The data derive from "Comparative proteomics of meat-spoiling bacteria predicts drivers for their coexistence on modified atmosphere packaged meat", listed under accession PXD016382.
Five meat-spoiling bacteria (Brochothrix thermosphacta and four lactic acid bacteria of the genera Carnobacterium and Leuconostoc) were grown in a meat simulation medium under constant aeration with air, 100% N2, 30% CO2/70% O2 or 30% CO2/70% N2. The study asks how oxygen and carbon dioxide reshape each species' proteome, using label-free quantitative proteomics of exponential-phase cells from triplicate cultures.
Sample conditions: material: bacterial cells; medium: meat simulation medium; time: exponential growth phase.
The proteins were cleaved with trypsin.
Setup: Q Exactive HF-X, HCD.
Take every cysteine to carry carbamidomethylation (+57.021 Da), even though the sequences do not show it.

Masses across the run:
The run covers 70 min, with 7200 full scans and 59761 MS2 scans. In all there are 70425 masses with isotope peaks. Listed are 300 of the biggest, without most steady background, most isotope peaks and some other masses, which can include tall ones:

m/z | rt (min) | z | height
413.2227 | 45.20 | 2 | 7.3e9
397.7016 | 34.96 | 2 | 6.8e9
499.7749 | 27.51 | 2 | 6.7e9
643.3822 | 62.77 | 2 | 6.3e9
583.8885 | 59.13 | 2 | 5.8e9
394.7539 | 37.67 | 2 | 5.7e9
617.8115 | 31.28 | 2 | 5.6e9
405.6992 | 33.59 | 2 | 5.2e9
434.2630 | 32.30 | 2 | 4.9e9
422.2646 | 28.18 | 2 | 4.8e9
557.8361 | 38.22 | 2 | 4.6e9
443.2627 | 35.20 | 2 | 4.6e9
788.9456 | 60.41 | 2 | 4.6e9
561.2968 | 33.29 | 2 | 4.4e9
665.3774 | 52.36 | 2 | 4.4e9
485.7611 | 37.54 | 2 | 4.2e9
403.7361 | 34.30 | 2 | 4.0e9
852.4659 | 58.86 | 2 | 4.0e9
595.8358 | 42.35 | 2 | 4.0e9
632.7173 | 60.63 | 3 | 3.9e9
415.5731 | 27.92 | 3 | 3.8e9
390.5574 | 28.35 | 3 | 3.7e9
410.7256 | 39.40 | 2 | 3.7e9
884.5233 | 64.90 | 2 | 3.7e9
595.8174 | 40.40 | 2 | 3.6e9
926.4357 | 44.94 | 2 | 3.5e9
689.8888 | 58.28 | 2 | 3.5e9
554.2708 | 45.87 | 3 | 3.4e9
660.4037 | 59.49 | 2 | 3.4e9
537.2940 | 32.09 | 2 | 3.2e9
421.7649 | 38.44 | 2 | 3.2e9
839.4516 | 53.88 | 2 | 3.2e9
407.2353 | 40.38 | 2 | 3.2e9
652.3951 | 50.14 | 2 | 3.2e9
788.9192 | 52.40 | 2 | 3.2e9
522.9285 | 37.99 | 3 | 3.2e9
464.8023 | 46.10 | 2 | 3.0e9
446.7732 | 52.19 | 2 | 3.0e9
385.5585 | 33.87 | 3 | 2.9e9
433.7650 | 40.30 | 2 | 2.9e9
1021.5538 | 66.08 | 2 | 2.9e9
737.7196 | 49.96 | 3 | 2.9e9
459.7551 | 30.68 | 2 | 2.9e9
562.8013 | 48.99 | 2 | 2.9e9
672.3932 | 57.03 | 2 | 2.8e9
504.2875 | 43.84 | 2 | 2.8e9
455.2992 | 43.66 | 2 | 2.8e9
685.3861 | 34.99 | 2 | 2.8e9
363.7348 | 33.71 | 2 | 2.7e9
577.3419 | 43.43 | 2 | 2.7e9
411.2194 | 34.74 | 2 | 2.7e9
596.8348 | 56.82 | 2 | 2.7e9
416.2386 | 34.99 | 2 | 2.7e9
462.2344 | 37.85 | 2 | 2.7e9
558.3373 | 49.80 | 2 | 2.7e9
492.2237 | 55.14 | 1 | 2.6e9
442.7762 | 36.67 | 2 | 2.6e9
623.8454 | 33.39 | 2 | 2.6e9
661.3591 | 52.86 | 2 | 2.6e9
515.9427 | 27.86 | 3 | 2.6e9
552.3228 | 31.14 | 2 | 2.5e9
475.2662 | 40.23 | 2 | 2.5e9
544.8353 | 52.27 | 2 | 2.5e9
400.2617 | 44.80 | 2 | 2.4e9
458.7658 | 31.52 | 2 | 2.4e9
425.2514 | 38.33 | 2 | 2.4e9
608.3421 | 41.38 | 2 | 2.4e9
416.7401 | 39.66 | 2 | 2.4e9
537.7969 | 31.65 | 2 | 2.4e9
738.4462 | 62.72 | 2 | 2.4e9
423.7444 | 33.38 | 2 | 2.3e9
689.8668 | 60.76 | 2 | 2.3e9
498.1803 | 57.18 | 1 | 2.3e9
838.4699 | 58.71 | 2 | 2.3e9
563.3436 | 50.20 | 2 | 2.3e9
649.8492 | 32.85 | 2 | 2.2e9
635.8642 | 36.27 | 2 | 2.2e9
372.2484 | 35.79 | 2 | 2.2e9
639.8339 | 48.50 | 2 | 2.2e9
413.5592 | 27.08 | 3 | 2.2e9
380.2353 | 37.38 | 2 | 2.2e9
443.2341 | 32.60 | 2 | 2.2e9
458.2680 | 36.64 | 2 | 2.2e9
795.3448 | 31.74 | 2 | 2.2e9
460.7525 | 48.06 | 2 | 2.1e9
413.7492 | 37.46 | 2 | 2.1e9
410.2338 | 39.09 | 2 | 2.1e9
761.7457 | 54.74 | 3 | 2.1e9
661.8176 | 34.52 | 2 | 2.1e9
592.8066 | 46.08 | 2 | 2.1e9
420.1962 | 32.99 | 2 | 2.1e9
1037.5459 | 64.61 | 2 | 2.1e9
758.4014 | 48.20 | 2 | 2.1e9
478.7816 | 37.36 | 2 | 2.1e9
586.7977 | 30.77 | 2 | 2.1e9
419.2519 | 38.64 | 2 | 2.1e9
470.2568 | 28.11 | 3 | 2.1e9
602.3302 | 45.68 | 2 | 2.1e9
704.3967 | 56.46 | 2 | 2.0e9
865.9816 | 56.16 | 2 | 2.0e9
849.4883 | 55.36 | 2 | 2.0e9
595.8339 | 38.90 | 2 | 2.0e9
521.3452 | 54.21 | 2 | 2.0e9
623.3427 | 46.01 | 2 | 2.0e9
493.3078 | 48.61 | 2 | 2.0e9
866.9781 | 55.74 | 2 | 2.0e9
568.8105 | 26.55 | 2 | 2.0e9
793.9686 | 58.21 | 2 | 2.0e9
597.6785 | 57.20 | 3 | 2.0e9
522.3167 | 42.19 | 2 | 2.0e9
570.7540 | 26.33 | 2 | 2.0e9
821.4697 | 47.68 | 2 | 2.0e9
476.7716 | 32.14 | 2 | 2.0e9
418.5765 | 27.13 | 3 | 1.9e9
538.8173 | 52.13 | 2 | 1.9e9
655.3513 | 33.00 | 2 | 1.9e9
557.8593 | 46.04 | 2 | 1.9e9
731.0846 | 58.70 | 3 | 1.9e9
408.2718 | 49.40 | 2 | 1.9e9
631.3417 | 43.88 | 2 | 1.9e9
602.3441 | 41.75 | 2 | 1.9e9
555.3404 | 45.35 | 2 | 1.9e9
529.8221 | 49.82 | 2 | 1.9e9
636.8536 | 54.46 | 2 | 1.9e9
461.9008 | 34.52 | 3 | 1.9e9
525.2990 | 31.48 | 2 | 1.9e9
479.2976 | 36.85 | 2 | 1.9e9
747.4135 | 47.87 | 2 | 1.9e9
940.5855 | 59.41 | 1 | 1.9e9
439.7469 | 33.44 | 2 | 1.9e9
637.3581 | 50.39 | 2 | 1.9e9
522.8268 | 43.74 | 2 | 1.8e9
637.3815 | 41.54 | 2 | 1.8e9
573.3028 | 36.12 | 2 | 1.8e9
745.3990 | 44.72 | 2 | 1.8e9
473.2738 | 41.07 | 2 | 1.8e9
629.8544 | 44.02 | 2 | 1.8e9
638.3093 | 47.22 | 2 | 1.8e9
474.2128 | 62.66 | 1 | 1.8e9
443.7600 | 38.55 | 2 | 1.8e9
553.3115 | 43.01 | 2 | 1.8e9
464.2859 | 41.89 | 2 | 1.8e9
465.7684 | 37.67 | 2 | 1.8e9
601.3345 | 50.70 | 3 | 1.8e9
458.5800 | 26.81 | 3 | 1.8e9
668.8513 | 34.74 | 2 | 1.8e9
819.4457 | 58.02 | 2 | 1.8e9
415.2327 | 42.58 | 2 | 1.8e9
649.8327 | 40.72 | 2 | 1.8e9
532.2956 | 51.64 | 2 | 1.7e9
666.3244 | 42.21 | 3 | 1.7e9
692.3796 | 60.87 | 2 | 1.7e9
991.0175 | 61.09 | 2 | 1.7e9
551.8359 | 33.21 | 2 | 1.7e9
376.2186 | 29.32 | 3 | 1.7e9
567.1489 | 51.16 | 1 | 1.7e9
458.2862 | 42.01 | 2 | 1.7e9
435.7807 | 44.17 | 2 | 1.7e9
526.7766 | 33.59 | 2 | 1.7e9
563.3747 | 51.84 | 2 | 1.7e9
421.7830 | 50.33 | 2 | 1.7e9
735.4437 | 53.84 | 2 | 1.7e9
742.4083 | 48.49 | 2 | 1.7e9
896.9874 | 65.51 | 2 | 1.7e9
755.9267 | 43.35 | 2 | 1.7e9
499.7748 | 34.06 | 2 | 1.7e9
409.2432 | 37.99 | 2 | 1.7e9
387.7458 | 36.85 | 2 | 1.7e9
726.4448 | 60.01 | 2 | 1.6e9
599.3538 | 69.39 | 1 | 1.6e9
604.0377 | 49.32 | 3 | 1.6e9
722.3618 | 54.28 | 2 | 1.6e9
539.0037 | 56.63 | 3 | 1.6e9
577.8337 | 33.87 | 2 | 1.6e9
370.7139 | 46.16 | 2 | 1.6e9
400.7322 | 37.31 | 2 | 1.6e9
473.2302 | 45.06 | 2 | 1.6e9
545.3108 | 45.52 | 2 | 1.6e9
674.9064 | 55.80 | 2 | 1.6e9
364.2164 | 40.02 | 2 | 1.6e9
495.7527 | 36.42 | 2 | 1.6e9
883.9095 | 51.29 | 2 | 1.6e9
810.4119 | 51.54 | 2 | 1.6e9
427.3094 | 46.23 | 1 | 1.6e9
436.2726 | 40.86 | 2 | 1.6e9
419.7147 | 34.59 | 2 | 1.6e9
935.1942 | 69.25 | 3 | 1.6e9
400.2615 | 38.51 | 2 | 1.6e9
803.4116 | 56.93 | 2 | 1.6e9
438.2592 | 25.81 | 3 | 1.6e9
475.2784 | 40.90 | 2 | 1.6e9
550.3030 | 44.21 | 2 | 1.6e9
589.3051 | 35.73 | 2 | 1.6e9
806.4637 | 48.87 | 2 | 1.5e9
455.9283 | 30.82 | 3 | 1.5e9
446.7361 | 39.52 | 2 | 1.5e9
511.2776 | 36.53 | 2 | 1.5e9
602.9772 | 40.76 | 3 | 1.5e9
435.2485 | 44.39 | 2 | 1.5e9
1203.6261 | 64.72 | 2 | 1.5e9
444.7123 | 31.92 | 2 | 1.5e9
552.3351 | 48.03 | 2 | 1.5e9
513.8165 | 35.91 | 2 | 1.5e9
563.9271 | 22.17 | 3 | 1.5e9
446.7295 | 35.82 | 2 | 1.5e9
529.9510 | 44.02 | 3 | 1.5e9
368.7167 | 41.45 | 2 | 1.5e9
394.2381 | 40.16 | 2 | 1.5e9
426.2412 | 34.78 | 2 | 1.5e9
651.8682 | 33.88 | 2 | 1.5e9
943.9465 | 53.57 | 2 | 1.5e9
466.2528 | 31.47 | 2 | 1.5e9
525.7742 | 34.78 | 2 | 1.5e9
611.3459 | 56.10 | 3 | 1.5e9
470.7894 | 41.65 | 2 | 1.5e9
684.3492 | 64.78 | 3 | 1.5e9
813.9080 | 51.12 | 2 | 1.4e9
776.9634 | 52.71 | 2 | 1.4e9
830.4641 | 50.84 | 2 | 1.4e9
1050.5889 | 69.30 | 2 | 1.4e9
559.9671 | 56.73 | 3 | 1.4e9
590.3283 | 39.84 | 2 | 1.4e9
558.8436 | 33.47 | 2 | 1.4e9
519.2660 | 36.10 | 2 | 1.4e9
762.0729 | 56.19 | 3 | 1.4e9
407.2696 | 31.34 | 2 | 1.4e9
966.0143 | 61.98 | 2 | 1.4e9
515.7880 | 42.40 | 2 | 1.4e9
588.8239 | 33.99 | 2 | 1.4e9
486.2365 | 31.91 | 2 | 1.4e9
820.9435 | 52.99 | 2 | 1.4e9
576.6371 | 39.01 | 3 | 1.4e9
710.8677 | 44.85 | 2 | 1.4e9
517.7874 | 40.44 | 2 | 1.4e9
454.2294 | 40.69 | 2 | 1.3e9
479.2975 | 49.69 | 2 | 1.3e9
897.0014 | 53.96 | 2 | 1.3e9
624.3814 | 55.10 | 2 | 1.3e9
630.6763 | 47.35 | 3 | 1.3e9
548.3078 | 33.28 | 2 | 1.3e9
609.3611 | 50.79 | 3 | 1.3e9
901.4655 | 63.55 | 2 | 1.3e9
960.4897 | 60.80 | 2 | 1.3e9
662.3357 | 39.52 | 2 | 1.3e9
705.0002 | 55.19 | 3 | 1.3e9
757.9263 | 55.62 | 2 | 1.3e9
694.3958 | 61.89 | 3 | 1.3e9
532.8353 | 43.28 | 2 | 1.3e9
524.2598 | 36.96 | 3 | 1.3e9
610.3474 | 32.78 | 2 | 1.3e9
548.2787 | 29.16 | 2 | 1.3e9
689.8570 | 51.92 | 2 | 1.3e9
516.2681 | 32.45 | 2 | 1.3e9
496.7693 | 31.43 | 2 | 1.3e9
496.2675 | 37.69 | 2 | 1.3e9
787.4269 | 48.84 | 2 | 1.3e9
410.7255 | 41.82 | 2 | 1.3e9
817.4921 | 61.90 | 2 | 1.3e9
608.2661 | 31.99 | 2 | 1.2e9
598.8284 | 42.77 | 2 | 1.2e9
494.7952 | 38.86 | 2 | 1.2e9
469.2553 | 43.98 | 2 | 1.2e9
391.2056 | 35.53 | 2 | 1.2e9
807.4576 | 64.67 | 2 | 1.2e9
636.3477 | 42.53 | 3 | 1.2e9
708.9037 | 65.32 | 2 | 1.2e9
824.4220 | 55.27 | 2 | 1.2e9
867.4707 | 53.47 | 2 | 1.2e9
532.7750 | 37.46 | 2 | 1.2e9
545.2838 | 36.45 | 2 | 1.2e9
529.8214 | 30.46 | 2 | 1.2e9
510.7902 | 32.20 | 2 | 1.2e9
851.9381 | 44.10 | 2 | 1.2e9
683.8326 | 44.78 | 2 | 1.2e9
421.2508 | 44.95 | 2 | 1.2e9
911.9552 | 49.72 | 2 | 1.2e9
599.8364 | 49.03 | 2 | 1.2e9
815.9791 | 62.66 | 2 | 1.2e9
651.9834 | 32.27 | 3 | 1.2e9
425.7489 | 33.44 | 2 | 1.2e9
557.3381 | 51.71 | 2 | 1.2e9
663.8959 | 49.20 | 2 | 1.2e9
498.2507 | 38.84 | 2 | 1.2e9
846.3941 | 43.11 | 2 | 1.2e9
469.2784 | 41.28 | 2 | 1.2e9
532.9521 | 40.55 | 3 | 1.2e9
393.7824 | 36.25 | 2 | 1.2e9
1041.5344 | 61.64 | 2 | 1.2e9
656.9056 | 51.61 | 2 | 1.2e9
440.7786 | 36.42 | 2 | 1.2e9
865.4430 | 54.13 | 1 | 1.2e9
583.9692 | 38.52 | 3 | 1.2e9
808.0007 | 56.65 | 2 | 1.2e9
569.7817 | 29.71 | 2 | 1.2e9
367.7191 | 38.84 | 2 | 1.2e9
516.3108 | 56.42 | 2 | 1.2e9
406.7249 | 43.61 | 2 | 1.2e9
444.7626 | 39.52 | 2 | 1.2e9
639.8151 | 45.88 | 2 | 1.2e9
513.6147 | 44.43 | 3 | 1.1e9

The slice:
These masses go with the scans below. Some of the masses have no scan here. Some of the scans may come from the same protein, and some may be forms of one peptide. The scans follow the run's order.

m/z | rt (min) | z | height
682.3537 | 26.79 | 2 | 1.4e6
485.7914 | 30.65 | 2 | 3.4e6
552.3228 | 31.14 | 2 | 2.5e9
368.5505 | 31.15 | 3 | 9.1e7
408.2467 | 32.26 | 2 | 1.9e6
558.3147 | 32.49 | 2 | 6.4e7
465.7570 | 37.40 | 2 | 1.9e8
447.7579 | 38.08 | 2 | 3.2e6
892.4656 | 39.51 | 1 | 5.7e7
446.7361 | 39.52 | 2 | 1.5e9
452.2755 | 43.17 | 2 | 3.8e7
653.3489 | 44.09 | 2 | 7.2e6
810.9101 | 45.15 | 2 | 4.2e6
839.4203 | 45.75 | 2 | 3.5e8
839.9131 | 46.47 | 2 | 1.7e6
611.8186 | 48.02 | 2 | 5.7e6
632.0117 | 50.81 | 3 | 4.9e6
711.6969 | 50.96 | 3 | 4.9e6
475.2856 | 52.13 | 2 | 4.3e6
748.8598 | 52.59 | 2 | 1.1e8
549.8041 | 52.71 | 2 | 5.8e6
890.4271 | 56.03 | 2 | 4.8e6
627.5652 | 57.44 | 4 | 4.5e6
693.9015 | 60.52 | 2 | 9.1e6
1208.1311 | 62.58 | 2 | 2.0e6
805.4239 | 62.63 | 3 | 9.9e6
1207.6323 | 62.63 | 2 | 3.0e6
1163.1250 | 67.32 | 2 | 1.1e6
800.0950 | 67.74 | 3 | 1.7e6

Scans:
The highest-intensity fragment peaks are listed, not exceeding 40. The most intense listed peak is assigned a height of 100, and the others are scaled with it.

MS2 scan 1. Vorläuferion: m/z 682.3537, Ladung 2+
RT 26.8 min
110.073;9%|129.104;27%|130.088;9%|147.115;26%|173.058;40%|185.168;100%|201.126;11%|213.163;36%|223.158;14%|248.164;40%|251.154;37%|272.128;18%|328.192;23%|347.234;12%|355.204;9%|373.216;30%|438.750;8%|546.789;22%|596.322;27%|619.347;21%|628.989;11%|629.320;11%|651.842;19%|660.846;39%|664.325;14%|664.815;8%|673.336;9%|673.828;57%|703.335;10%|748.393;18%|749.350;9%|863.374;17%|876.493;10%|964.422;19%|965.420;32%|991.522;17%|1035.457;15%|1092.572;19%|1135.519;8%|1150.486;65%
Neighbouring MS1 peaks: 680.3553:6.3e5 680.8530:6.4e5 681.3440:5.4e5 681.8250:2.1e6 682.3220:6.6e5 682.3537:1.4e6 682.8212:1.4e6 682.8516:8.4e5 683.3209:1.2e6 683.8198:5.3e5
Possible peptides: {"[Carbamyl]-EVTDKEGNTVTK": "90%"}
Protein: Large ribosomal subunit protein bL17 (rplQ, A0A1D2LJE7)
Fragment annotation: y1-H2O (129.104), y1-NH3 (130.088), y1 (147.115), b1 (173.058), y2 (248.164), b2 (272.128), y3 (347.234), y8++ (438.750), y10++ (546.789), y11++ (596.322), y6 (619.347), prec-H2O++ (673.336), prec-NH3++ (673.828), y7 (748.393), y8 (876.493), y9 (991.522), y10 (1092.572)

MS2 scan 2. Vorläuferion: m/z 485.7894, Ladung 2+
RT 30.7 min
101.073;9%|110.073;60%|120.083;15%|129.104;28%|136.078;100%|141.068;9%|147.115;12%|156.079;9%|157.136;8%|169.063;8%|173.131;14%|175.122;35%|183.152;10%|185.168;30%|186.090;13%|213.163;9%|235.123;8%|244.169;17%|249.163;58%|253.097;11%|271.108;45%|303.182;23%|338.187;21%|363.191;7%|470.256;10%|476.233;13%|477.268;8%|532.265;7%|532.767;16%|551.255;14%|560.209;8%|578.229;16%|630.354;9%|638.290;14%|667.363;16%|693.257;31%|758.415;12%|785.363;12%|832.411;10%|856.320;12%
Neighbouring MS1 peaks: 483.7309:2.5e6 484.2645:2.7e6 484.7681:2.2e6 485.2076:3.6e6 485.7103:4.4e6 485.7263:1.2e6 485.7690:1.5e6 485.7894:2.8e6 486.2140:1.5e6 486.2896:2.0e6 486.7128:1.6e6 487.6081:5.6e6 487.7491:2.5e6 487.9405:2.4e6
Possible peptides: {"IVQASEVPK": "65%"}
Protein: Peptidyl-prolyl cis-trans isomerase (BTBSAS_220004, A0A1D2LSK3), if the peptide is right
Fragment annotation: Q immonium (101.073), y1-H2O (129.104), y1 (147.115), a2 (185.168), b2 (213.163), y2 (244.169), y6 (630.354), y7 (758.415)

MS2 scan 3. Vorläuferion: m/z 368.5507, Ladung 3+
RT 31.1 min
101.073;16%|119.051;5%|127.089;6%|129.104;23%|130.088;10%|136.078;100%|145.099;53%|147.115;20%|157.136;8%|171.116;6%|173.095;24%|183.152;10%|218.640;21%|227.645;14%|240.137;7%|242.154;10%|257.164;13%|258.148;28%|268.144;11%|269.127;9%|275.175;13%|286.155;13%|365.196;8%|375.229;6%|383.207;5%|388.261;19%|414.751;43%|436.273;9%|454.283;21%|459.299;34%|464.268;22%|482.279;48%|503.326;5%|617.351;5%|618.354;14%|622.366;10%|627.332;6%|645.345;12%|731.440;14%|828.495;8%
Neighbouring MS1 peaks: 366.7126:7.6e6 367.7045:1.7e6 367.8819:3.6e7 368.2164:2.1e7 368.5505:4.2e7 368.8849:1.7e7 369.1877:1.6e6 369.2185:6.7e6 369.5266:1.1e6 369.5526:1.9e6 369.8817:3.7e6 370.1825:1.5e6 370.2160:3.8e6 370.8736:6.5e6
Possible peptides: {"ERPVYALQK": "99%"}
Protein: Large ribosomal subunit protein bL17 (rplQ, A0A1D2LJE7)
Fragment annotation: Q immonium (101.073), y1-H2O (129.104), y1-NH3 (130.088), Y immonium (136.078), y1 (147.115), int LQ (242.154), y2-H2O (257.164), y2-NH3 (258.148), b2-H2O (268.144), b2-NH3 (269.127), y2 (275.175), b2 (286.155), b3-H2O (365.196), b3 (383.207), y3 (388.261), a4 (454.283), y4 (459.299), b4-H2O (464.268), b4 (482.279), a5 (617.351), y5 (622.366), b5-H2O (627.332), b5 (645.345)
Likely interfering peptide: TATPLDKVEK/3 at m/z 367.88, with b2 (173.095), y3 (375.229), y4 (503.326), y5 (618.354), y6 (731.440), y7 (828.495)

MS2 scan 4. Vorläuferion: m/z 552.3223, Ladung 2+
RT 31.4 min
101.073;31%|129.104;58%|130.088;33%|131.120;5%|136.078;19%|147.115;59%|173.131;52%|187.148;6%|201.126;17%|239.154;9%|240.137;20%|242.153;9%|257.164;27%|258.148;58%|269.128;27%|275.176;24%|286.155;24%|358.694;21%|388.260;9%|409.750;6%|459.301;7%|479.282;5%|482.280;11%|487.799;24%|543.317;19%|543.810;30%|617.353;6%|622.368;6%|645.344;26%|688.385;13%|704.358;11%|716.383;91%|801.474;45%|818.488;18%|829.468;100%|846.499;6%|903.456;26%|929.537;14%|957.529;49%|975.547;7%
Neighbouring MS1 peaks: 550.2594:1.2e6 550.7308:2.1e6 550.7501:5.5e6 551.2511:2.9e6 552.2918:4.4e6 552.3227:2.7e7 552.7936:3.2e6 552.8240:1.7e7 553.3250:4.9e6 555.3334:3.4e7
Same neutral mass as scan 3, in a different charge state and at about the same time. The peaks in common include that scan's b2, b4, b5, y1, y2, y3, y4 and y5.
Possible peptides: {"ERPVYALQK": "99%"}
Protein: Large ribosomal subunit protein bL17 (rplQ, A0A1D2LJE7)
Fragment annotation: Q immonium (101.073), y1-H2O (129.104), y1-NH3 (130.088), Y immonium (136.078), y1 (147.115), int LQ (242.153), y2-H2O (257.164), y2-NH3 (258.148), b2-NH3 (269.128), y2 (275.176), b2 (286.155), b6++ (358.694), y3 (388.260), y7++ (409.750), y4 (459.301), y8-NH3++ (479.282), b4 (482.280), y8++ (487.799), prec-H2O++ (543.317), prec-NH3++ (543.810), a5 (617.353), y5 (622.368), b5 (645.344), a6 (688.385), b6 (716.383), a7 (801.474), y7 (818.488), b7 (829.468), a8 (929.537), b8 (957.529)

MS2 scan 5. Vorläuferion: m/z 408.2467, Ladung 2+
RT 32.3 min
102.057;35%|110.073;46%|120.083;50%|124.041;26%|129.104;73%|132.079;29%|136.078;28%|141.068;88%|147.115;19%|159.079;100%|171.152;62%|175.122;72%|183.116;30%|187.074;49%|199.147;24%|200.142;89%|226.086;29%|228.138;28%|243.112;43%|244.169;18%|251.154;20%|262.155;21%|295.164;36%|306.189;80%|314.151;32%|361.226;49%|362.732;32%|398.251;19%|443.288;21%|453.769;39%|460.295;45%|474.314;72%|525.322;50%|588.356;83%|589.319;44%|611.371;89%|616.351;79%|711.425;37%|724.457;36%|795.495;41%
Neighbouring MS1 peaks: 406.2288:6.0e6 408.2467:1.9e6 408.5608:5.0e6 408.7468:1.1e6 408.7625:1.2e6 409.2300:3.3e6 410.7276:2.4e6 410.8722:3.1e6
Possible peptides: {"NLQTAIR": "90%"}
Protein: Adenine DNA glycosylase (mutY, A0A2X0S7G7)
Fragment annotation: y1 (175.122), a2 (200.142), b2 (228.138), y4 (460.295), y5 (588.356)

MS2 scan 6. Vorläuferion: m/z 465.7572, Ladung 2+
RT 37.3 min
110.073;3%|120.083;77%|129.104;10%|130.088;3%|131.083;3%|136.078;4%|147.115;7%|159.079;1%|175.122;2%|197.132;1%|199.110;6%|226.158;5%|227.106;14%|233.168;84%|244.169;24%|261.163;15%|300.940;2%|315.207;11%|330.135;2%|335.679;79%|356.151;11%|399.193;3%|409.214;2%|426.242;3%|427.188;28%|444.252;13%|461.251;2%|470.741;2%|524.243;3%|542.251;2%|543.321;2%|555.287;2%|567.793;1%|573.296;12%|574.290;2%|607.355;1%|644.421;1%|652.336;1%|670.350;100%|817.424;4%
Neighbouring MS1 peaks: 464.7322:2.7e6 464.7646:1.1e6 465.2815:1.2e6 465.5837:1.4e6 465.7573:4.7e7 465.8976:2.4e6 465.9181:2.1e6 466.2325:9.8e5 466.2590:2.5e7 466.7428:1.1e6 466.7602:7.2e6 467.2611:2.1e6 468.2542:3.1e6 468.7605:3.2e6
Possible peptides: {"LFPEEAPK": "99%"}
Protein: Peptidyl-prolyl cis-trans isomerase (BTBSAS_220004, A0A1D2LSK3)
Fragment annotation: F immonium (120.083), y1-H2O (129.104), y1-NH3 (130.088), y1 (147.115), int PE-CO (199.110), y2-H2O (226.158), int PE (227.106), a2 (233.168), y2 (244.169), b2 (261.163), y3 (315.207), int EEA (330.135), y6++ (335.679), int PEE (356.151), y7++ (409.214), y4-H2O (426.242), int PEEA (427.188), y4 (444.252), int PEEAP (524.243), y5-H2O (555.287), y5 (573.296), y6-H2O (652.336), y6 (670.350), y7 (817.424)

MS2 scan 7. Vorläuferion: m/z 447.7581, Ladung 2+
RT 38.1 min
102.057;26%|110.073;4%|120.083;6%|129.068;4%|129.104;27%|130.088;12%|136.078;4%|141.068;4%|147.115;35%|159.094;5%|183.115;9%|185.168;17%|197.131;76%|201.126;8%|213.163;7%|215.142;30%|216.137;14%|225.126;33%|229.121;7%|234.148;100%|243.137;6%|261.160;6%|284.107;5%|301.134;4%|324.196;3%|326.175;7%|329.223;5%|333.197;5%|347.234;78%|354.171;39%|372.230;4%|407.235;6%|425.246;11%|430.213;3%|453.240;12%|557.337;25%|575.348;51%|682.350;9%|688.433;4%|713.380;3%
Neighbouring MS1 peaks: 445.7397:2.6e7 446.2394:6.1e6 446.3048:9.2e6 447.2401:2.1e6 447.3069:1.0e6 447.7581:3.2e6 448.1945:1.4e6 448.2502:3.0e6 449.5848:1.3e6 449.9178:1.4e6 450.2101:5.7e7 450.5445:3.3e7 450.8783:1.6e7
Possible peptides: {"LVAFETSK": "85%"}
Protein: Peptidyl-prolyl cis-trans isomerase (BTBSAS_220004, A0A1D2LSK3)
Fragment annotation: F immonium (120.083), y1-NH3 (130.088), y1 (147.115), a2 (185.168), b2 (213.163), y2-H2O (216.137), y2 (234.148), y6 (682.350)

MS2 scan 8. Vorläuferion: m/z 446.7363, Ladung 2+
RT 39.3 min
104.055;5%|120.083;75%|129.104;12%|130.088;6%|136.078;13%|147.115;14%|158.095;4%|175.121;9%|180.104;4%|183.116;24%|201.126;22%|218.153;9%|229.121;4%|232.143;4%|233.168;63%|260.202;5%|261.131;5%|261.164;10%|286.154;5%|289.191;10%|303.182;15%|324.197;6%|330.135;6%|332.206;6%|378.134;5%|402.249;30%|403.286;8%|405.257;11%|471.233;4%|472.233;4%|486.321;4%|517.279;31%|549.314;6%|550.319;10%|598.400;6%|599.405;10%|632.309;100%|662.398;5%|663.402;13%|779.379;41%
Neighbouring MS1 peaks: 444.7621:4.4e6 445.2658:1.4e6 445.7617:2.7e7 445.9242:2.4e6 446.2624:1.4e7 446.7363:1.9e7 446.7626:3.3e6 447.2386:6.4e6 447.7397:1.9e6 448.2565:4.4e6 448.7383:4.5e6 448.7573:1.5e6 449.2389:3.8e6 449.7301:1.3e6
Possible peptides: {"LFDDVAGR": "99%"}
Protein: Large ribosomal subunit protein bL17 (rplQ, A0A1D2LJE7)
Fragment annotation: F immonium (120.083), y1-NH3 (158.095), y1 (175.121), y2 (232.143), a2 (233.168), b2 (261.164), y3-NH3 (286.154), y3 (303.182), int DDV (330.135), int FDD (378.134), y4 (402.249), y5 (517.279), y6 (632.309), y7 (779.379)

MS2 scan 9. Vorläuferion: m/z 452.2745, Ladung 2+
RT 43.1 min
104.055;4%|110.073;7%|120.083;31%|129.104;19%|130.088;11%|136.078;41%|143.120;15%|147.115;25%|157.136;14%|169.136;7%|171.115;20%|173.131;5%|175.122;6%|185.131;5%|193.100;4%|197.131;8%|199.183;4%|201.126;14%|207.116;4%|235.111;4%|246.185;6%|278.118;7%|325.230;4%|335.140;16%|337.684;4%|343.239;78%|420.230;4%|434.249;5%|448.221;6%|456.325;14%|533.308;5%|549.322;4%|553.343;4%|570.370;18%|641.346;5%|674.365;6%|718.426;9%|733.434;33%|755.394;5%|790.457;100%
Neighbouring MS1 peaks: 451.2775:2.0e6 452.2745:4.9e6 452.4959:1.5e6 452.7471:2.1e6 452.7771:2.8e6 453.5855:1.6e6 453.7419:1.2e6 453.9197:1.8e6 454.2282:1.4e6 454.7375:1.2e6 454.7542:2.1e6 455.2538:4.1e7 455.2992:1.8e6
Possible peptides: {"LGYNLPVK": "99%"}
Protein: Carboxylesterase (CNY62_07980, A0A1D2LWU7)
Fragment annotation: y1-H2O (129.104), y1-NH3 (130.088), Y immonium (136.078), a2 (143.120), y1 (147.115), int PV-CO (169.136), b2 (171.115), int PV (197.131), y2 (246.185), int YN (278.118), y3-H2O (325.230), int GYN (335.140), y3 (343.239), a4 (420.230), b4 (448.221), y4 (456.325), y5-NH3 (553.343), y5 (570.370), y6 (733.434), y7 (790.457)

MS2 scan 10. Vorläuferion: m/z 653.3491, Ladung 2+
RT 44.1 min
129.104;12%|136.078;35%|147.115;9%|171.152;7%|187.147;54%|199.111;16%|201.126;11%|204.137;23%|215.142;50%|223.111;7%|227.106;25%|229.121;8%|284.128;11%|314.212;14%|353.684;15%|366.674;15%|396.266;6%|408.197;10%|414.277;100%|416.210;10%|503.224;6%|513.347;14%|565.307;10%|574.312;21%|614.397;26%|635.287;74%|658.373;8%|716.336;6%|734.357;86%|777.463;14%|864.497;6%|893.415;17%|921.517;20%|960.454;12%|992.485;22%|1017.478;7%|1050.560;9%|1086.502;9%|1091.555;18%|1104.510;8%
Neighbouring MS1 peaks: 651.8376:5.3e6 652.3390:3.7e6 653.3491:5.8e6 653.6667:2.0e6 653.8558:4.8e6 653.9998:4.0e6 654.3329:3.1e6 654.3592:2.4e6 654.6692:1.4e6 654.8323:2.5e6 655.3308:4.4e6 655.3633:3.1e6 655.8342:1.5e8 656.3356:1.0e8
Possible peptides: {"TLVVDQLETCK": "99%"}
Protein: LysR family transcriptional regulator (ccpC, A0A1D2JZU7)
Fragment annotation: y1-H2O (129.104), y1 (147.115), a2 (187.147), b2 (215.142), b3 (314.212), y3 (408.197), y7 (893.415), y8 (992.485), y9 (1091.555)

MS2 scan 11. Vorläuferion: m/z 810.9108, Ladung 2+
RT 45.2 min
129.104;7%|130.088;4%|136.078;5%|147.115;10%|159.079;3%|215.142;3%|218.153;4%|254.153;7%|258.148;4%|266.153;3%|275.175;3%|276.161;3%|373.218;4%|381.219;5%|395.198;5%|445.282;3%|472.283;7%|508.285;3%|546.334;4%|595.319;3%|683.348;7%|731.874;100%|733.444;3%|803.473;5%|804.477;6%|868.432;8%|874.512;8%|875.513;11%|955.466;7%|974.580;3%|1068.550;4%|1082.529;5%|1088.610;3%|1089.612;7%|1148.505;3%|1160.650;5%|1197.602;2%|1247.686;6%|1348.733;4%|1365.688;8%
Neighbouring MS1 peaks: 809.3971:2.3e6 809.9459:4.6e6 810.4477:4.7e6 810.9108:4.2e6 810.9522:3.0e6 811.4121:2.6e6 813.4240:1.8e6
Possible peptides: {"SAPPAELSPQFDYAK": "99%"}
Protein: 5'-3' exonuclease (CNY62_10835, A0A1D2L3G5)
Fragment annotation: y1-H2O (129.104), y1-NH3 (130.088), Y immonium (136.078), y1 (147.115), b2 (159.079), y2 (218.153), int APP (266.153), y3 (381.219), int PPAE (395.198), int PPAEL (508.285), int PPAELS (595.319), y12++ (683.348), y13++ (731.874), y7 (868.432), y8 (955.466), y9 (1068.550), y10 (1197.602), y12 (1365.688)
Likely interfering peptide: GTITSADVAASVTAVQK/2 at m/z 809.95, with y2 (275.175), y4 (445.282), y5 (546.334), y8 (803.473), y9 (874.512), y11 (1088.610)

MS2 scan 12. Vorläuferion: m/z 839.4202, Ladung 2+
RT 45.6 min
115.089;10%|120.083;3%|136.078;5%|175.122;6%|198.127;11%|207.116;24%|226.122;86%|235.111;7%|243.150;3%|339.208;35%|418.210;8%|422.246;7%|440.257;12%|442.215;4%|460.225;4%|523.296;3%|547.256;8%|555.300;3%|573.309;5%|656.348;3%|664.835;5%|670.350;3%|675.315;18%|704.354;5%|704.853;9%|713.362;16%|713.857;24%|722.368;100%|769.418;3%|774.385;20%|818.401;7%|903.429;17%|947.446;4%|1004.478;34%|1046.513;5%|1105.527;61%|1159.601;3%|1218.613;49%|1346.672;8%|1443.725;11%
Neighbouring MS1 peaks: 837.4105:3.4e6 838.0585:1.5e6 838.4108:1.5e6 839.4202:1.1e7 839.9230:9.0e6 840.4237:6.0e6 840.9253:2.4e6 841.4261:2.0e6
Possible peptides: {"SFPQLTTEVQENER": "99%"}
Protein: Peptidyl-prolyl cis-trans isomerase (BTBSAS_220004, A0A1D2LSK3)
Fragment annotation: F immonium (120.083), y1 (175.122), int PQ-CO (198.127), a2 (207.116), int PQ (226.122), b2 (235.111), int PQL (339.208), y3 (418.210), int PQLT (440.257), b4-H2O (442.215), b4 (460.225), y4 (547.256), b5-H2O (555.300), b5 (573.309), b6-H2O (656.348), y11-H2O++ (664.835), int PQLTTE (670.350), y5 (675.315), y12-H2O++ (713.362), y12-NH3++ (713.857), y12++ (722.368), y6 (774.385), y7 (903.429), y8 (1004.478), y9 (1105.527), y10 (1218.613), y11 (1346.672), y12 (1443.725)
Likely interfering peptide: GIGYELVEPEENTTK/2 at m/z 839.92, with y7 (818.401), y8 (947.446), y9 (1046.513), y10 (1159.601)

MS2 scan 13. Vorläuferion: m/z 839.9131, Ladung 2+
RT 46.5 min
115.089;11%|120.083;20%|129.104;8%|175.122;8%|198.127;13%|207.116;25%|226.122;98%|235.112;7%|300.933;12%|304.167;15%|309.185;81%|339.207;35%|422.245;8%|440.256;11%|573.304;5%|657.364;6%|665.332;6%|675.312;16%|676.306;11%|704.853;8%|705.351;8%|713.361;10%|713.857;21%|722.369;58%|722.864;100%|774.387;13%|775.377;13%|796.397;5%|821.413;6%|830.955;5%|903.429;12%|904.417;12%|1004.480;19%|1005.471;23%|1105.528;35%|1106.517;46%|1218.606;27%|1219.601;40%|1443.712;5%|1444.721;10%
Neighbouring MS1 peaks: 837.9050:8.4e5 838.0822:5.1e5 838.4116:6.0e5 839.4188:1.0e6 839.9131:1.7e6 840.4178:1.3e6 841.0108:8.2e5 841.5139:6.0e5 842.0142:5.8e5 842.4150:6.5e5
Compared with scan 12, the neutral mass is about 0.99 Da heavier. The peaks in common include that scan's b2 and y1. Moved by the same mass: scan 12's y5 to 676.306, y6 to 775.377, y7 to 904.417, y8 to 1005.471, y9 to 1106.517.
Possible peptides: {"SFPQLTTEVQEN[Deamidated]ER": "75%", "SFPQ[Deamidated]LTTEVQENER": "5%", "SFPQLTTEVQ[Deamidated]ENER": "5%"}
The site of the modification is ambiguous.
Protein: Peptidyl-prolyl cis-trans isomerase (BTBSAS_220004, A0A1D2LSK3)
Fragment annotation under the best match: F immonium (120.083), y1 (175.122), a2 (207.116), b2 (235.112), y2 (304.167), int PQL (339.207), int PQLT (440.256), y11-H2O++ (665.332), y5 (676.306), y12-H2O++ (713.857), y12++ (722.864), y6 (775.377), y13++ (796.397), y7 (904.417), y8 (1005.471), y9 (1106.517), y10 (1219.601), y12 (1444.721)

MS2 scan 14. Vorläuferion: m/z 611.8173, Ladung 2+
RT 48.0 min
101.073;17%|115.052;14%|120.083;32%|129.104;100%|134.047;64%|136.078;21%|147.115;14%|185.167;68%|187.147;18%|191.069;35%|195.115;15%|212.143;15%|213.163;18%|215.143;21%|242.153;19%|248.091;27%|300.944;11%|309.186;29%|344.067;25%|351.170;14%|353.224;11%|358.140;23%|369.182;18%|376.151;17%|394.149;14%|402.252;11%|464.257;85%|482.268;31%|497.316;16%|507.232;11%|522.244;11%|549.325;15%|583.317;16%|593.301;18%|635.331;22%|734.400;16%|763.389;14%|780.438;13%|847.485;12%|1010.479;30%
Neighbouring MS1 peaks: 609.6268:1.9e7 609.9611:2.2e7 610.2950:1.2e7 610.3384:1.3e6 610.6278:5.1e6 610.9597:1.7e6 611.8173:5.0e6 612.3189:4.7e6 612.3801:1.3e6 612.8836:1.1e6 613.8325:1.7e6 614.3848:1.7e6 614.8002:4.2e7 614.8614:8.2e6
Possible peptides: {"VIKDFMLQGGD": "99%"}
Protein: Peptidyl-prolyl cis-trans isomerase (BTBSAS_220004, A0A1D2LSK3)
Fragment annotation: Q immonium (101.073), F immonium (120.083), y1 (134.047), a2 (185.167), y2 (191.069), b2 (213.163), y3 (248.091), y4-H2O (358.140), y4 (376.151), int DFM (394.149), int DFML (507.232), int KDFM (522.244), b6 (734.400), b7 (847.485), y9 (1010.479)

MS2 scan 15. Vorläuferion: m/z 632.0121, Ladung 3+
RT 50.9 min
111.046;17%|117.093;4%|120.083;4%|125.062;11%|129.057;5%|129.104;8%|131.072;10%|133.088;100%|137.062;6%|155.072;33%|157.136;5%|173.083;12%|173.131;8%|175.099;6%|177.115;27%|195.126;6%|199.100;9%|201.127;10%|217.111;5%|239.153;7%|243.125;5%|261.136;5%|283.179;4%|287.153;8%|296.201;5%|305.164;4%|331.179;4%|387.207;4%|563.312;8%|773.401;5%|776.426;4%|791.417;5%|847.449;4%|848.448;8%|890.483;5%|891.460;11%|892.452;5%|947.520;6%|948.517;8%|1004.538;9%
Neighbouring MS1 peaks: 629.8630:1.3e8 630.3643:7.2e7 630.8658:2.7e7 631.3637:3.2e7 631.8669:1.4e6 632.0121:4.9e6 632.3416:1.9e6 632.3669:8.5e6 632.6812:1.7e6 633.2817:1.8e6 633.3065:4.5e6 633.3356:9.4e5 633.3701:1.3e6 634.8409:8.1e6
Possible peptides: {"KYGNVQTVIDNVSELSK": "90%"}
Protein: 5'-3' exonuclease (CNY62_10835, A0A1D2L3G5)
Fragment annotation: y1-H2O (129.104), b3++ (175.099), b3-H2O (331.179), b7-H2O++ (387.207), y5 (563.312), b7-H2O (773.401), y7 (776.426), b7 (791.417), b8 (890.483), y8 (891.460), y9 (1004.538)

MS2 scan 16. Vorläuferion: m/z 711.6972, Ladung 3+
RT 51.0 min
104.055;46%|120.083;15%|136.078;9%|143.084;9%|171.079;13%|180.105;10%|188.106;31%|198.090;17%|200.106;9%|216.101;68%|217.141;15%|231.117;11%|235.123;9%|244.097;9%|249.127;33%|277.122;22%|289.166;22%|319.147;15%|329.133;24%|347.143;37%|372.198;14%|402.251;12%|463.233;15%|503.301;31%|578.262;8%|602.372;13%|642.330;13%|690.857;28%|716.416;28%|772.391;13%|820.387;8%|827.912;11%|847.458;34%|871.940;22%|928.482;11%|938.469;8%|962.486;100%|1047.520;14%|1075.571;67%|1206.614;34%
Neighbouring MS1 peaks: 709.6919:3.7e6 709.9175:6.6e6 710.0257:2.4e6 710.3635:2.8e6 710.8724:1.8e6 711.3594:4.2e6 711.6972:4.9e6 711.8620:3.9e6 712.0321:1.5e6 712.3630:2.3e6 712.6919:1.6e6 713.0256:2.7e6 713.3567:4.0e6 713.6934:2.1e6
Possible peptides: {"EFIAQYPHVNIELDSGGSR selected as M+1": "99%"}
Protein: LysR family transcriptional regulator (ccpC, A0A1D2JZU7)
Fragment annotation: F immonium (120.083), Y immonium (136.078), a2 (249.127), b2 (277.122), b3-H2O (372.198), y5 (463.233), y6 (578.262), y12++ (642.330), y13++ (690.857), y14++ (772.391), y8 (820.387), y15-NH3++ (827.912), y16++ (871.940), y17++ (928.482), y10 (1047.520)

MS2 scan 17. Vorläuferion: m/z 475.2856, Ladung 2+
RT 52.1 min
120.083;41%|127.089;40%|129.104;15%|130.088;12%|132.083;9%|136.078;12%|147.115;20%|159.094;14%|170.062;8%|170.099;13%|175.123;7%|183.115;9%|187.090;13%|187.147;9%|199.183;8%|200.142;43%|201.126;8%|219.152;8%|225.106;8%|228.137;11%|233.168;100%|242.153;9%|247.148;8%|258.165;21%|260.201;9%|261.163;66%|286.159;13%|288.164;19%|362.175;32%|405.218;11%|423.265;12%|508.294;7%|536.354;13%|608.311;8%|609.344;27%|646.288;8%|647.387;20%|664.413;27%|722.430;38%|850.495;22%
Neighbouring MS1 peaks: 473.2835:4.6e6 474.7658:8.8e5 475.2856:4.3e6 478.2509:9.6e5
Possible peptides: {"VWQLYLK": "99%"}
Protein: Adenine DNA glycosylase (mutY, A0A2X0S7G7)
Fragment annotation: y1-H2O (129.104), y1-NH3 (130.088), Y immonium (136.078), y1 (147.115), W immonium (159.094), a2 (258.165), y2 (260.201), b2 (286.159), int QLY (405.218), y3 (423.265), y4 (536.354), y5-NH3 (647.387), y5 (664.413), y6 (850.495)

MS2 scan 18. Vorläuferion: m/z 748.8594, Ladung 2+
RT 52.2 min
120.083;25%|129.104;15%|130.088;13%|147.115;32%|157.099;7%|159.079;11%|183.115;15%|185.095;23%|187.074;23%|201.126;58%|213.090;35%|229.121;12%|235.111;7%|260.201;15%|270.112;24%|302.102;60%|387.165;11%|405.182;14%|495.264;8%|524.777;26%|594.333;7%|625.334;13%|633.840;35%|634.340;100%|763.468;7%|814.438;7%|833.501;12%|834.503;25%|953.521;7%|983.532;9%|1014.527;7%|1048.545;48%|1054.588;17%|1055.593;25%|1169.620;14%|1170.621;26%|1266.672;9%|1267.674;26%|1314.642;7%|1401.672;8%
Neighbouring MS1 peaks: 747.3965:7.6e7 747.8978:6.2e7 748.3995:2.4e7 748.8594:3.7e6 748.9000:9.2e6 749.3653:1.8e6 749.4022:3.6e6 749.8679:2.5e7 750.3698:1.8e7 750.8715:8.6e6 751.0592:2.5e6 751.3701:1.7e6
Possible peptides: {"DADFPEEVVNAYK": "99%"}
Protein: Peptidyl-prolyl cis-trans isomerase (BTBSAS_220004, A0A1D2LSK3)
Fragment annotation: F immonium (120.083), y1-H2O (129.104), y1-NH3 (130.088), y1 (147.115), a2 (159.079), b2 (187.074), b3 (302.102), y4 (495.264), y9++ (524.777), y5 (594.333), y9 (1048.545)

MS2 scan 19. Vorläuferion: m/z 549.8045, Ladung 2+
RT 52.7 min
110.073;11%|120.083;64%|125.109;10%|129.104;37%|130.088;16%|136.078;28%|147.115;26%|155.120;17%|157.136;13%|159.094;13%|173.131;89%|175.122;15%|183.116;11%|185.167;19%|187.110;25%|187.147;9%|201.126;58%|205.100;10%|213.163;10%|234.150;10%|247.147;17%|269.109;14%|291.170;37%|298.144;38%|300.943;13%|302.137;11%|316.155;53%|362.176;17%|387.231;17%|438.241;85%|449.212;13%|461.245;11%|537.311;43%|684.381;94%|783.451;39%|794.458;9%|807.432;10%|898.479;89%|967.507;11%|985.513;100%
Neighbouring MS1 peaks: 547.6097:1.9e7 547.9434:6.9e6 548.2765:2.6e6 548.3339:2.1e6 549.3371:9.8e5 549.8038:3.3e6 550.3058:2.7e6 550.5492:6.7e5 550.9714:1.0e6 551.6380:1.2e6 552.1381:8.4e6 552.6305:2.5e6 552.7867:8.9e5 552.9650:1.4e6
Possible peptides: {"LSDVFVFGSK": "99%"}
Protein: Peptidase S54 rhomboid domain-containing protein (CNY62_01805, A0A1D2LBJ5)
Fragment annotation: F immonium (120.083), y1-H2O (129.104), y1-NH3 (130.088), y1 (147.115), a2 (173.131), b2-H2O (183.116), b2 (201.126), int FG (205.100), y2 (234.150), int VF (247.147), y3 (291.170), b3-H2O (298.144), int SDV (302.137), b3 (316.155), int DVF (362.176), y4 (438.241), int SDVF (449.212), int DVFV (461.245), y5 (537.311), y6 (684.381), y7 (783.451), y8 (898.479), y9-H2O (967.507), y9 (985.513)

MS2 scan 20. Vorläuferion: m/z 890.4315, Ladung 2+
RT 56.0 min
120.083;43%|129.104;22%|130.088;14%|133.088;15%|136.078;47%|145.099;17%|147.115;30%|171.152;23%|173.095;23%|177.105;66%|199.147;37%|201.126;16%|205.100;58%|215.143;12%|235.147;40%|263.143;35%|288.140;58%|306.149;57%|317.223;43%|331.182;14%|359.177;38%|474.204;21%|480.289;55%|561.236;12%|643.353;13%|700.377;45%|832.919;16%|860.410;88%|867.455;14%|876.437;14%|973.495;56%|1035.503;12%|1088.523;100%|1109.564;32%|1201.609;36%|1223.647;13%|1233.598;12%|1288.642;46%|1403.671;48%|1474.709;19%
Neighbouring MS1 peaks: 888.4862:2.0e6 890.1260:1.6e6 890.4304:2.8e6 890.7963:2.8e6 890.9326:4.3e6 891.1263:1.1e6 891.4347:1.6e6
Possible peptides: {"GFTADSLDICGYYGLK": "99%"}
Protein: 5'-3' exonuclease (CNY62_10835, A0A1D2L3G5)
Fragment annotation: F immonium (120.083), y1-H2O (129.104), y1-NH3 (130.088), Y immonium (136.078), int TA-CO (145.099), y1 (147.115), int TA (173.095), a2 (177.105), int SL (201.126), b2 (205.100), b3-H2O (288.140), b3 (306.149), y3 (317.223), b4-H2O (359.177), b5-H2O (474.204), y4 (480.289), b6-H2O (561.236), y5 (643.353), y6 (700.377), y7 (860.410), y8 (973.495), y9 (1088.523), y10 (1201.609), y11 (1288.642), y12 (1403.671), y13 (1474.709)

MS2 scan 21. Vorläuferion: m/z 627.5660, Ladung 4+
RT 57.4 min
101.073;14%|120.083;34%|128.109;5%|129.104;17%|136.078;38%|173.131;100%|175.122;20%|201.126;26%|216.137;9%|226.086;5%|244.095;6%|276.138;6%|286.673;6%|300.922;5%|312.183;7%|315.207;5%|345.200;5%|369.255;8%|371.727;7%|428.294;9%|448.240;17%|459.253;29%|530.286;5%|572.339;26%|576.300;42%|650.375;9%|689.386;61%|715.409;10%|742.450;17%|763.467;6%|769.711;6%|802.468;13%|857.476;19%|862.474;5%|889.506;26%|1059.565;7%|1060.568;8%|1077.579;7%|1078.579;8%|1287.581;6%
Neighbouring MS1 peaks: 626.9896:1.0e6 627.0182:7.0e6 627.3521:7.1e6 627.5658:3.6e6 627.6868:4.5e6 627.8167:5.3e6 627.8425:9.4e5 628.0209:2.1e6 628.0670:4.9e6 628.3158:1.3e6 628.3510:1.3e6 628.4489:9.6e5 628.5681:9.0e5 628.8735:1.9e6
Possible peptides: {"TVEN[Ammonia-loss]FLTHVENGYYDGLIFHR": "20%", "TVENFLTHVEN[Ammonia-loss]GYYDGLIFHR": "15%"}
The site of the modification is ambiguous.
Protein: Peptidyl-prolyl cis-trans isomerase (BTBSAS_220004, A0A1D2LSK3), if the peptide is right
Fragment annotation under the best match: F immonium (120.083), Y immonium (136.078), a2 (173.131), y1 (175.122), b2 (201.126), int EN-H2O (226.086), int EN (244.095), y4++ (286.673), y2 (312.183), y6++ (371.727), y3 (459.253), y4 (572.339), y6 (742.450), y19+++ (769.711), y7 (857.476)

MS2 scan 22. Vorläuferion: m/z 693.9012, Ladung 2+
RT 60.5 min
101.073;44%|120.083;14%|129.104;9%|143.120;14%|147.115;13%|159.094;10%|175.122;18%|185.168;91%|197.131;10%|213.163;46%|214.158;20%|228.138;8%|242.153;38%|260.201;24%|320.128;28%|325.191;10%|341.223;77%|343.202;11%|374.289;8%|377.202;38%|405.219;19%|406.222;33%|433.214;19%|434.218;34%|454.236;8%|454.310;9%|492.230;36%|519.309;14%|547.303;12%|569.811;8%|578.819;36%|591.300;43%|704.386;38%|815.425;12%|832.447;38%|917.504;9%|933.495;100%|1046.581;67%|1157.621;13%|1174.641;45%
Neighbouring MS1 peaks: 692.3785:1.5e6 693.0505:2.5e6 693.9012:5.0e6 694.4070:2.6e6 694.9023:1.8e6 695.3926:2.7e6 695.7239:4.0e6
Possible peptides: {"VIQLTQLVDAMR": "99%"}
Protein: Cation:proton antiporter (CNY62_07475, A0A291KGP4)
Fragment annotation: Q immonium (101.073), y1 (175.122), a2 (185.168), b2 (213.163), int IQ-CO (214.158), int IQ (242.153), int QLT-H2O (325.191), b3 (341.223), int QLT (343.202), y3 (377.202), b4 (454.310), y4 (492.230), y10-H2O++ (578.819), y5 (591.300), y6 (704.386), y7-NH3 (815.425), y7 (832.447), y8 (933.495), y9 (1046.581), y10-NH3 (1157.621), y10 (1174.641)

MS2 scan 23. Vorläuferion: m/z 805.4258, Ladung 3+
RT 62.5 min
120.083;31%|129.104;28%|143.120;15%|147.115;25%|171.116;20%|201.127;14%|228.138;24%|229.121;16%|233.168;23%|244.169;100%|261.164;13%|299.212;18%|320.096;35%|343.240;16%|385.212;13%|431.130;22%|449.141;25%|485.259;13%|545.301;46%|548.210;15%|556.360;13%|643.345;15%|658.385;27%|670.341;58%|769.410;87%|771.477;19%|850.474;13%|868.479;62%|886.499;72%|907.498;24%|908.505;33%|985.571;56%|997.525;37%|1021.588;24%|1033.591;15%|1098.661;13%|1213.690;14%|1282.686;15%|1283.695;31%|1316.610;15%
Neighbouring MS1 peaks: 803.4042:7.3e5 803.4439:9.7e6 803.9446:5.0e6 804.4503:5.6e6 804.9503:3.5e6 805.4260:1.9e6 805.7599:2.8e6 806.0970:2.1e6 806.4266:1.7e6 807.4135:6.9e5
Possible peptides: {"HTVFGQVVEGM[Oxidation]DLVDLISDVPK": "99%"}
Protein: Peptidyl-prolyl cis-trans isomerase (BTBSAS_220004, A0A1D2LSK3)
Fragment annotation: F immonium (120.083), y1-H2O (129.104), y1 (147.115), int TV (201.127), int QV (228.138), int VE (229.121), y2 (244.169), int GM[Oxidation]D (320.096), y3 (343.240), b7++ (385.212), int EGM[Oxidation]D (449.141), b4 (485.259), y5 (545.301), y6 (658.385), b6 (670.341), b7 (769.410), y7 (771.477), b8-H2O (850.474), b8 (868.479), y8 (886.499), y9 (985.571), b9 (997.525), y10 (1098.661), y11 (1213.690), b12 (1316.610)

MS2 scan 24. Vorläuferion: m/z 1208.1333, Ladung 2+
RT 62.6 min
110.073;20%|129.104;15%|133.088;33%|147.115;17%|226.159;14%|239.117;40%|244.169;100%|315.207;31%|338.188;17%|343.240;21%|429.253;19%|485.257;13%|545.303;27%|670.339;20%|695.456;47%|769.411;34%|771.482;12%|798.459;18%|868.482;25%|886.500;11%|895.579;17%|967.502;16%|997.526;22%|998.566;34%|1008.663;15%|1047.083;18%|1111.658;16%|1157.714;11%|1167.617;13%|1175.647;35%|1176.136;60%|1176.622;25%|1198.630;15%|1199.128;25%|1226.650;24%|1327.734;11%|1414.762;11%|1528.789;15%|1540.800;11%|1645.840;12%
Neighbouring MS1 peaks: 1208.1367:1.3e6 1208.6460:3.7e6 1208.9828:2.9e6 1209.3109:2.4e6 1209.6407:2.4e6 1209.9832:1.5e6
Possible peptides: {"HTVFGQVVEGM[Oxidation]DLVDLISDVPK selected as M+1": "99%"}
Protein: Peptidyl-prolyl cis-trans isomerase (BTBSAS_220004, A0A1D2LSK3)
Fragment annotation: H immonium (110.073), y1-H2O (129.104), y1 (147.115), y2-H2O (226.159), b2 (239.117), y2 (244.169), b3 (338.188), y3 (343.240), b4 (485.257), y5 (545.303), b6 (670.339), b7 (769.411), b8 (868.482), y8 (886.500), b9 (997.526), prec-H2O++ (1198.630), prec-NH3++ (1199.128)

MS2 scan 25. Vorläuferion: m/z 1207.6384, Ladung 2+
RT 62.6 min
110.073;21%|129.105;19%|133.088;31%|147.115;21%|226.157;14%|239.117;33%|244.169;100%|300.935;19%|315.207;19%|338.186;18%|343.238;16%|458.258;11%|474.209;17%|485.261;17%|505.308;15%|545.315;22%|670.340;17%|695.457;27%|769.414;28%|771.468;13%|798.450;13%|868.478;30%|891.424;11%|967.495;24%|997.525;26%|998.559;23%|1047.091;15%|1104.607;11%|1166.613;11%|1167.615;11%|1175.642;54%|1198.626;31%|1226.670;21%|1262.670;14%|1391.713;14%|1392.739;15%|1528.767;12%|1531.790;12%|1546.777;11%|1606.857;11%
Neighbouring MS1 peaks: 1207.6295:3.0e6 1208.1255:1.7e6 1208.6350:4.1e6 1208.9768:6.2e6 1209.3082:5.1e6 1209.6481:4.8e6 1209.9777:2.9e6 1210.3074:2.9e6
Same neutral mass as scan 23, at another charge and at about the same time. The peaks in common include that scan's b6, b7, b8, b9, y1, y2, y3 and y7.
Possible peptides: {"HTVFGQVVEGM[Oxidation]DLVDLISDVPK": "99%"}
Protein: Peptidyl-prolyl cis-trans isomerase (BTBSAS_220004, A0A1D2LSK3)
Fragment annotation: H immonium (110.073), y1-H2O (129.105), y1 (147.115), y2-H2O (226.157), b2 (239.117), y2 (244.169), b3 (338.186), y3 (343.238), b4 (485.261), b6 (670.340), b7 (769.414), y7 (771.468), b8 (868.478), b9 (997.525), prec-CH4SO++ (1175.642), prec-H2O++ (1198.626), b14 (1528.767), y14 (1546.777)

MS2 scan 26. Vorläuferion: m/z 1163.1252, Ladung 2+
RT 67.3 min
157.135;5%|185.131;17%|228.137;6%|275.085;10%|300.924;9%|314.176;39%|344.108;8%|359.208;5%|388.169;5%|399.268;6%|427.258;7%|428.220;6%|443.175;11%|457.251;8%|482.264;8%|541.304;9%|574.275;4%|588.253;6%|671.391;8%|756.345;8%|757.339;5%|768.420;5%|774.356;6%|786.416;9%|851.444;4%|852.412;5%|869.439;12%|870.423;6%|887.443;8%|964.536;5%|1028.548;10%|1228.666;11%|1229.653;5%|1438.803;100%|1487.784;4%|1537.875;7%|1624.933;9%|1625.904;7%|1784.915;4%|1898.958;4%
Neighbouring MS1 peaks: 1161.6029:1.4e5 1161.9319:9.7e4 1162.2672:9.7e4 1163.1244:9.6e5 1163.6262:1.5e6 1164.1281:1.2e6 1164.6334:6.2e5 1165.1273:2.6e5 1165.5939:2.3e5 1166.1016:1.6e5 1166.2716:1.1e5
Possible peptides: {"LAEINCSVPITVEIDTLFYK": "99%"}
Protein: 5'-3' exonuclease (CNY62_10835, A0A1D2L3G5)
Fragment annotation: a2 (157.135), b2 (185.131), int IN (228.137), int NC (275.085), b3 (314.176), int INC (388.169), a4 (399.268), b4 (427.258), int AEIN (428.220), y3 (457.251), b5 (541.304), y5 (671.391), y6 (786.416), b8-H2O (869.439), b8-NH3 (870.423), b8 (887.443), y8 (1028.548), y10 (1228.666), y12 (1438.803), y13 (1537.875), y15 (1784.915)

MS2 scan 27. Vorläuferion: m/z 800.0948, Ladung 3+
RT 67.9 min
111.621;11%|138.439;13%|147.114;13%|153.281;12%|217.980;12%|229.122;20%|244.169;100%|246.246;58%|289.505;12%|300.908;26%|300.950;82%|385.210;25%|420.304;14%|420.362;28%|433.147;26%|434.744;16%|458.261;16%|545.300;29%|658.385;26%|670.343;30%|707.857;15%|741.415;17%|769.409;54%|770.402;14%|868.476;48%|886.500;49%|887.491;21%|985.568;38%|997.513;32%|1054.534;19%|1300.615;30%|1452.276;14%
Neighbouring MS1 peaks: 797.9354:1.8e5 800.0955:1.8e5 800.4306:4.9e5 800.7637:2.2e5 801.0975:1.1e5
Compared with scan 23, this peptide measures about 15.99 Da lighter. The peaks in common include scan 23's b8, b9, y1, y2, y5, y6, y8 and y9. Moved by the same mass: scan 23's b12 to 1300.615.
Possible peptides: {"HTVFGQVVEGMDLVDLISDVPK": "99%"}
Protein: Peptidyl-prolyl cis-trans isomerase (BTBSAS_220004, A0A1D2LSK3)
Fragment annotation: y1 (147.114), int VE (229.122), y2 (244.169), b7++ (385.210), int EGMD (433.147), b8++ (434.744), y4 (458.261), y5 (545.300), y6 (658.385), b6 (670.343), a7 (741.415), b7 (769.409), b8 (868.476), y8 (886.500), y9 (985.568), b9 (997.513), b10 (1054.534), b12 (1300.615)

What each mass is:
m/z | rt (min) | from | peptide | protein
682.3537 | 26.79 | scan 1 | [Carbamyl]-EVTDKEGNTVTK | rplQ
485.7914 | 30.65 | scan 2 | IVQASEVPK (uncertain) | Peptidyl-prolyl cis-trans isomerase (A0A1D2LSK3), if the peptide is right
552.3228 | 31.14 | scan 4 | ERPVYALQK | rplQ
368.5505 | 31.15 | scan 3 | ERPVYALQK | rplQ
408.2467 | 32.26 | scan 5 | NLQTAIR | mutY
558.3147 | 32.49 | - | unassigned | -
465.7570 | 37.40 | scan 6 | LFPEEAPK | Peptidyl-prolyl cis-trans isomerase (A0A1D2LSK3)
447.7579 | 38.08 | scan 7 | LVAFETSK | Peptidyl-prolyl cis-trans isomerase (A0A1D2LSK3)
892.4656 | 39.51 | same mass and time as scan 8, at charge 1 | LFDDVAGR | rplQ
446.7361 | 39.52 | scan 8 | LFDDVAGR | rplQ
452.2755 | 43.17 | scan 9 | LGYNLPVK | Carboxylesterase (A0A1D2LWU7)
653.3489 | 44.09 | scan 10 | TLVVDQLETCK | ccpC
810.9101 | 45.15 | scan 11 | SAPPAELSPQFDYAK | 5'-3' exonuclease (A0A1D2L3G5)
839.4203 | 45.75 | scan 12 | SFPQLTTEVQENER | Peptidyl-prolyl cis-trans isomerase (A0A1D2LSK3)
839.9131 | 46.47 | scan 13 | SFPQLTTEVQEN[Deamidated]ER (site uncertain) | Peptidyl-prolyl cis-trans isomerase (A0A1D2LSK3)
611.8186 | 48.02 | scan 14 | VIKDFMLQGGD | Peptidyl-prolyl cis-trans isomerase (A0A1D2LSK3)
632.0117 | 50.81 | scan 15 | KYGNVQTVIDNVSELSK | 5'-3' exonuclease (A0A1D2L3G5)
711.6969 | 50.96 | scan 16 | EFIAQYPHVNIELDSGGSR selected as M+1 | ccpC
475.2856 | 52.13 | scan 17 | VWQLYLK | mutY
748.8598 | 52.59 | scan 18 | DADFPEEVVNAYK | Peptidyl-prolyl cis-trans isomerase (A0A1D2LSK3)
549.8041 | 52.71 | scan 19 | LSDVFVFGSK | Peptidase S54 rhomboid domain-containing protein (A0A1D2LBJ5)
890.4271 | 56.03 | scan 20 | GFTADSLDICGYYGLK | 5'-3' exonuclease (A0A1D2L3G5)
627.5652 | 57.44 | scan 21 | TVEN[Ammonia-loss]FLTHVENGYYDGLIFHR (only a guess) | Peptidyl-prolyl cis-trans isomerase (A0A1D2LSK3), if the peptide is right
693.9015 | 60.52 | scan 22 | VIQLTQLVDAMR | Cation:proton antiporter (A0A291KGP4)
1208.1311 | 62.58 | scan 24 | HTVFGQVVEGM[Oxidation]DLVDLISDVPK selected as M+1 | Peptidyl-prolyl cis-trans isomerase (A0A1D2LSK3)
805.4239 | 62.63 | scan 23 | HTVFGQVVEGM[Oxidation]DLVDLISDVPK | Peptidyl-prolyl cis-trans isomerase (A0A1D2LSK3)
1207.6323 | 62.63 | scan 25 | HTVFGQVVEGM[Oxidation]DLVDLISDVPK | Peptidyl-prolyl cis-trans isomerase (A0A1D2LSK3)
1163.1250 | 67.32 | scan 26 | LAEINCSVPITVEIDTLFYK | 5'-3' exonuclease (A0A1D2L3G5)
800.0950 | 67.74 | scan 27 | HTVFGQVVEGMDLVDLISDVPK | Peptidyl-prolyl cis-trans isomerase (A0A1D2LSK3)

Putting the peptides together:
- Scans 1, 3, 4 and 8: 3 peptides of Large ribosomal subunit protein bL17 (rplQ, A0A1D2LJE7). These scans cover residues 77-105 of its 136 residues.
- Scans 5 and 17: 2 peptides of Adenine DNA glycosylase (mutY, A0A2X0S7G7). These scans cover residues 94-100 and 349-355 of its 360 residues.
- Scans 6, 7, 12, 13, 14, 18, 23, 24, 25 and 27: 6 peptides of Peptidyl-prolyl cis-trans isomerase (BTBSAS_220004, A0A1D2LSK3). These scans cover residues 2-23, 30-37, 59-69, 132-144 and 156-177 of its 196 residues. Scans 2 and 21 may belong here too.
- Scans 10 and 16: 2 peptides of LysR family transcriptional regulator (ccpC, A0A1D2JZU7). These scans cover residues 112-130 and 212-222 of its 296 residues.
- Scans 11, 15, 20 and 26: 4 peptides of 5'-3' exonuclease (CNY62_10835, A0A1D2L3G5). These scans cover residues 72-86, 201-217 and 236-271 of its 282 residues.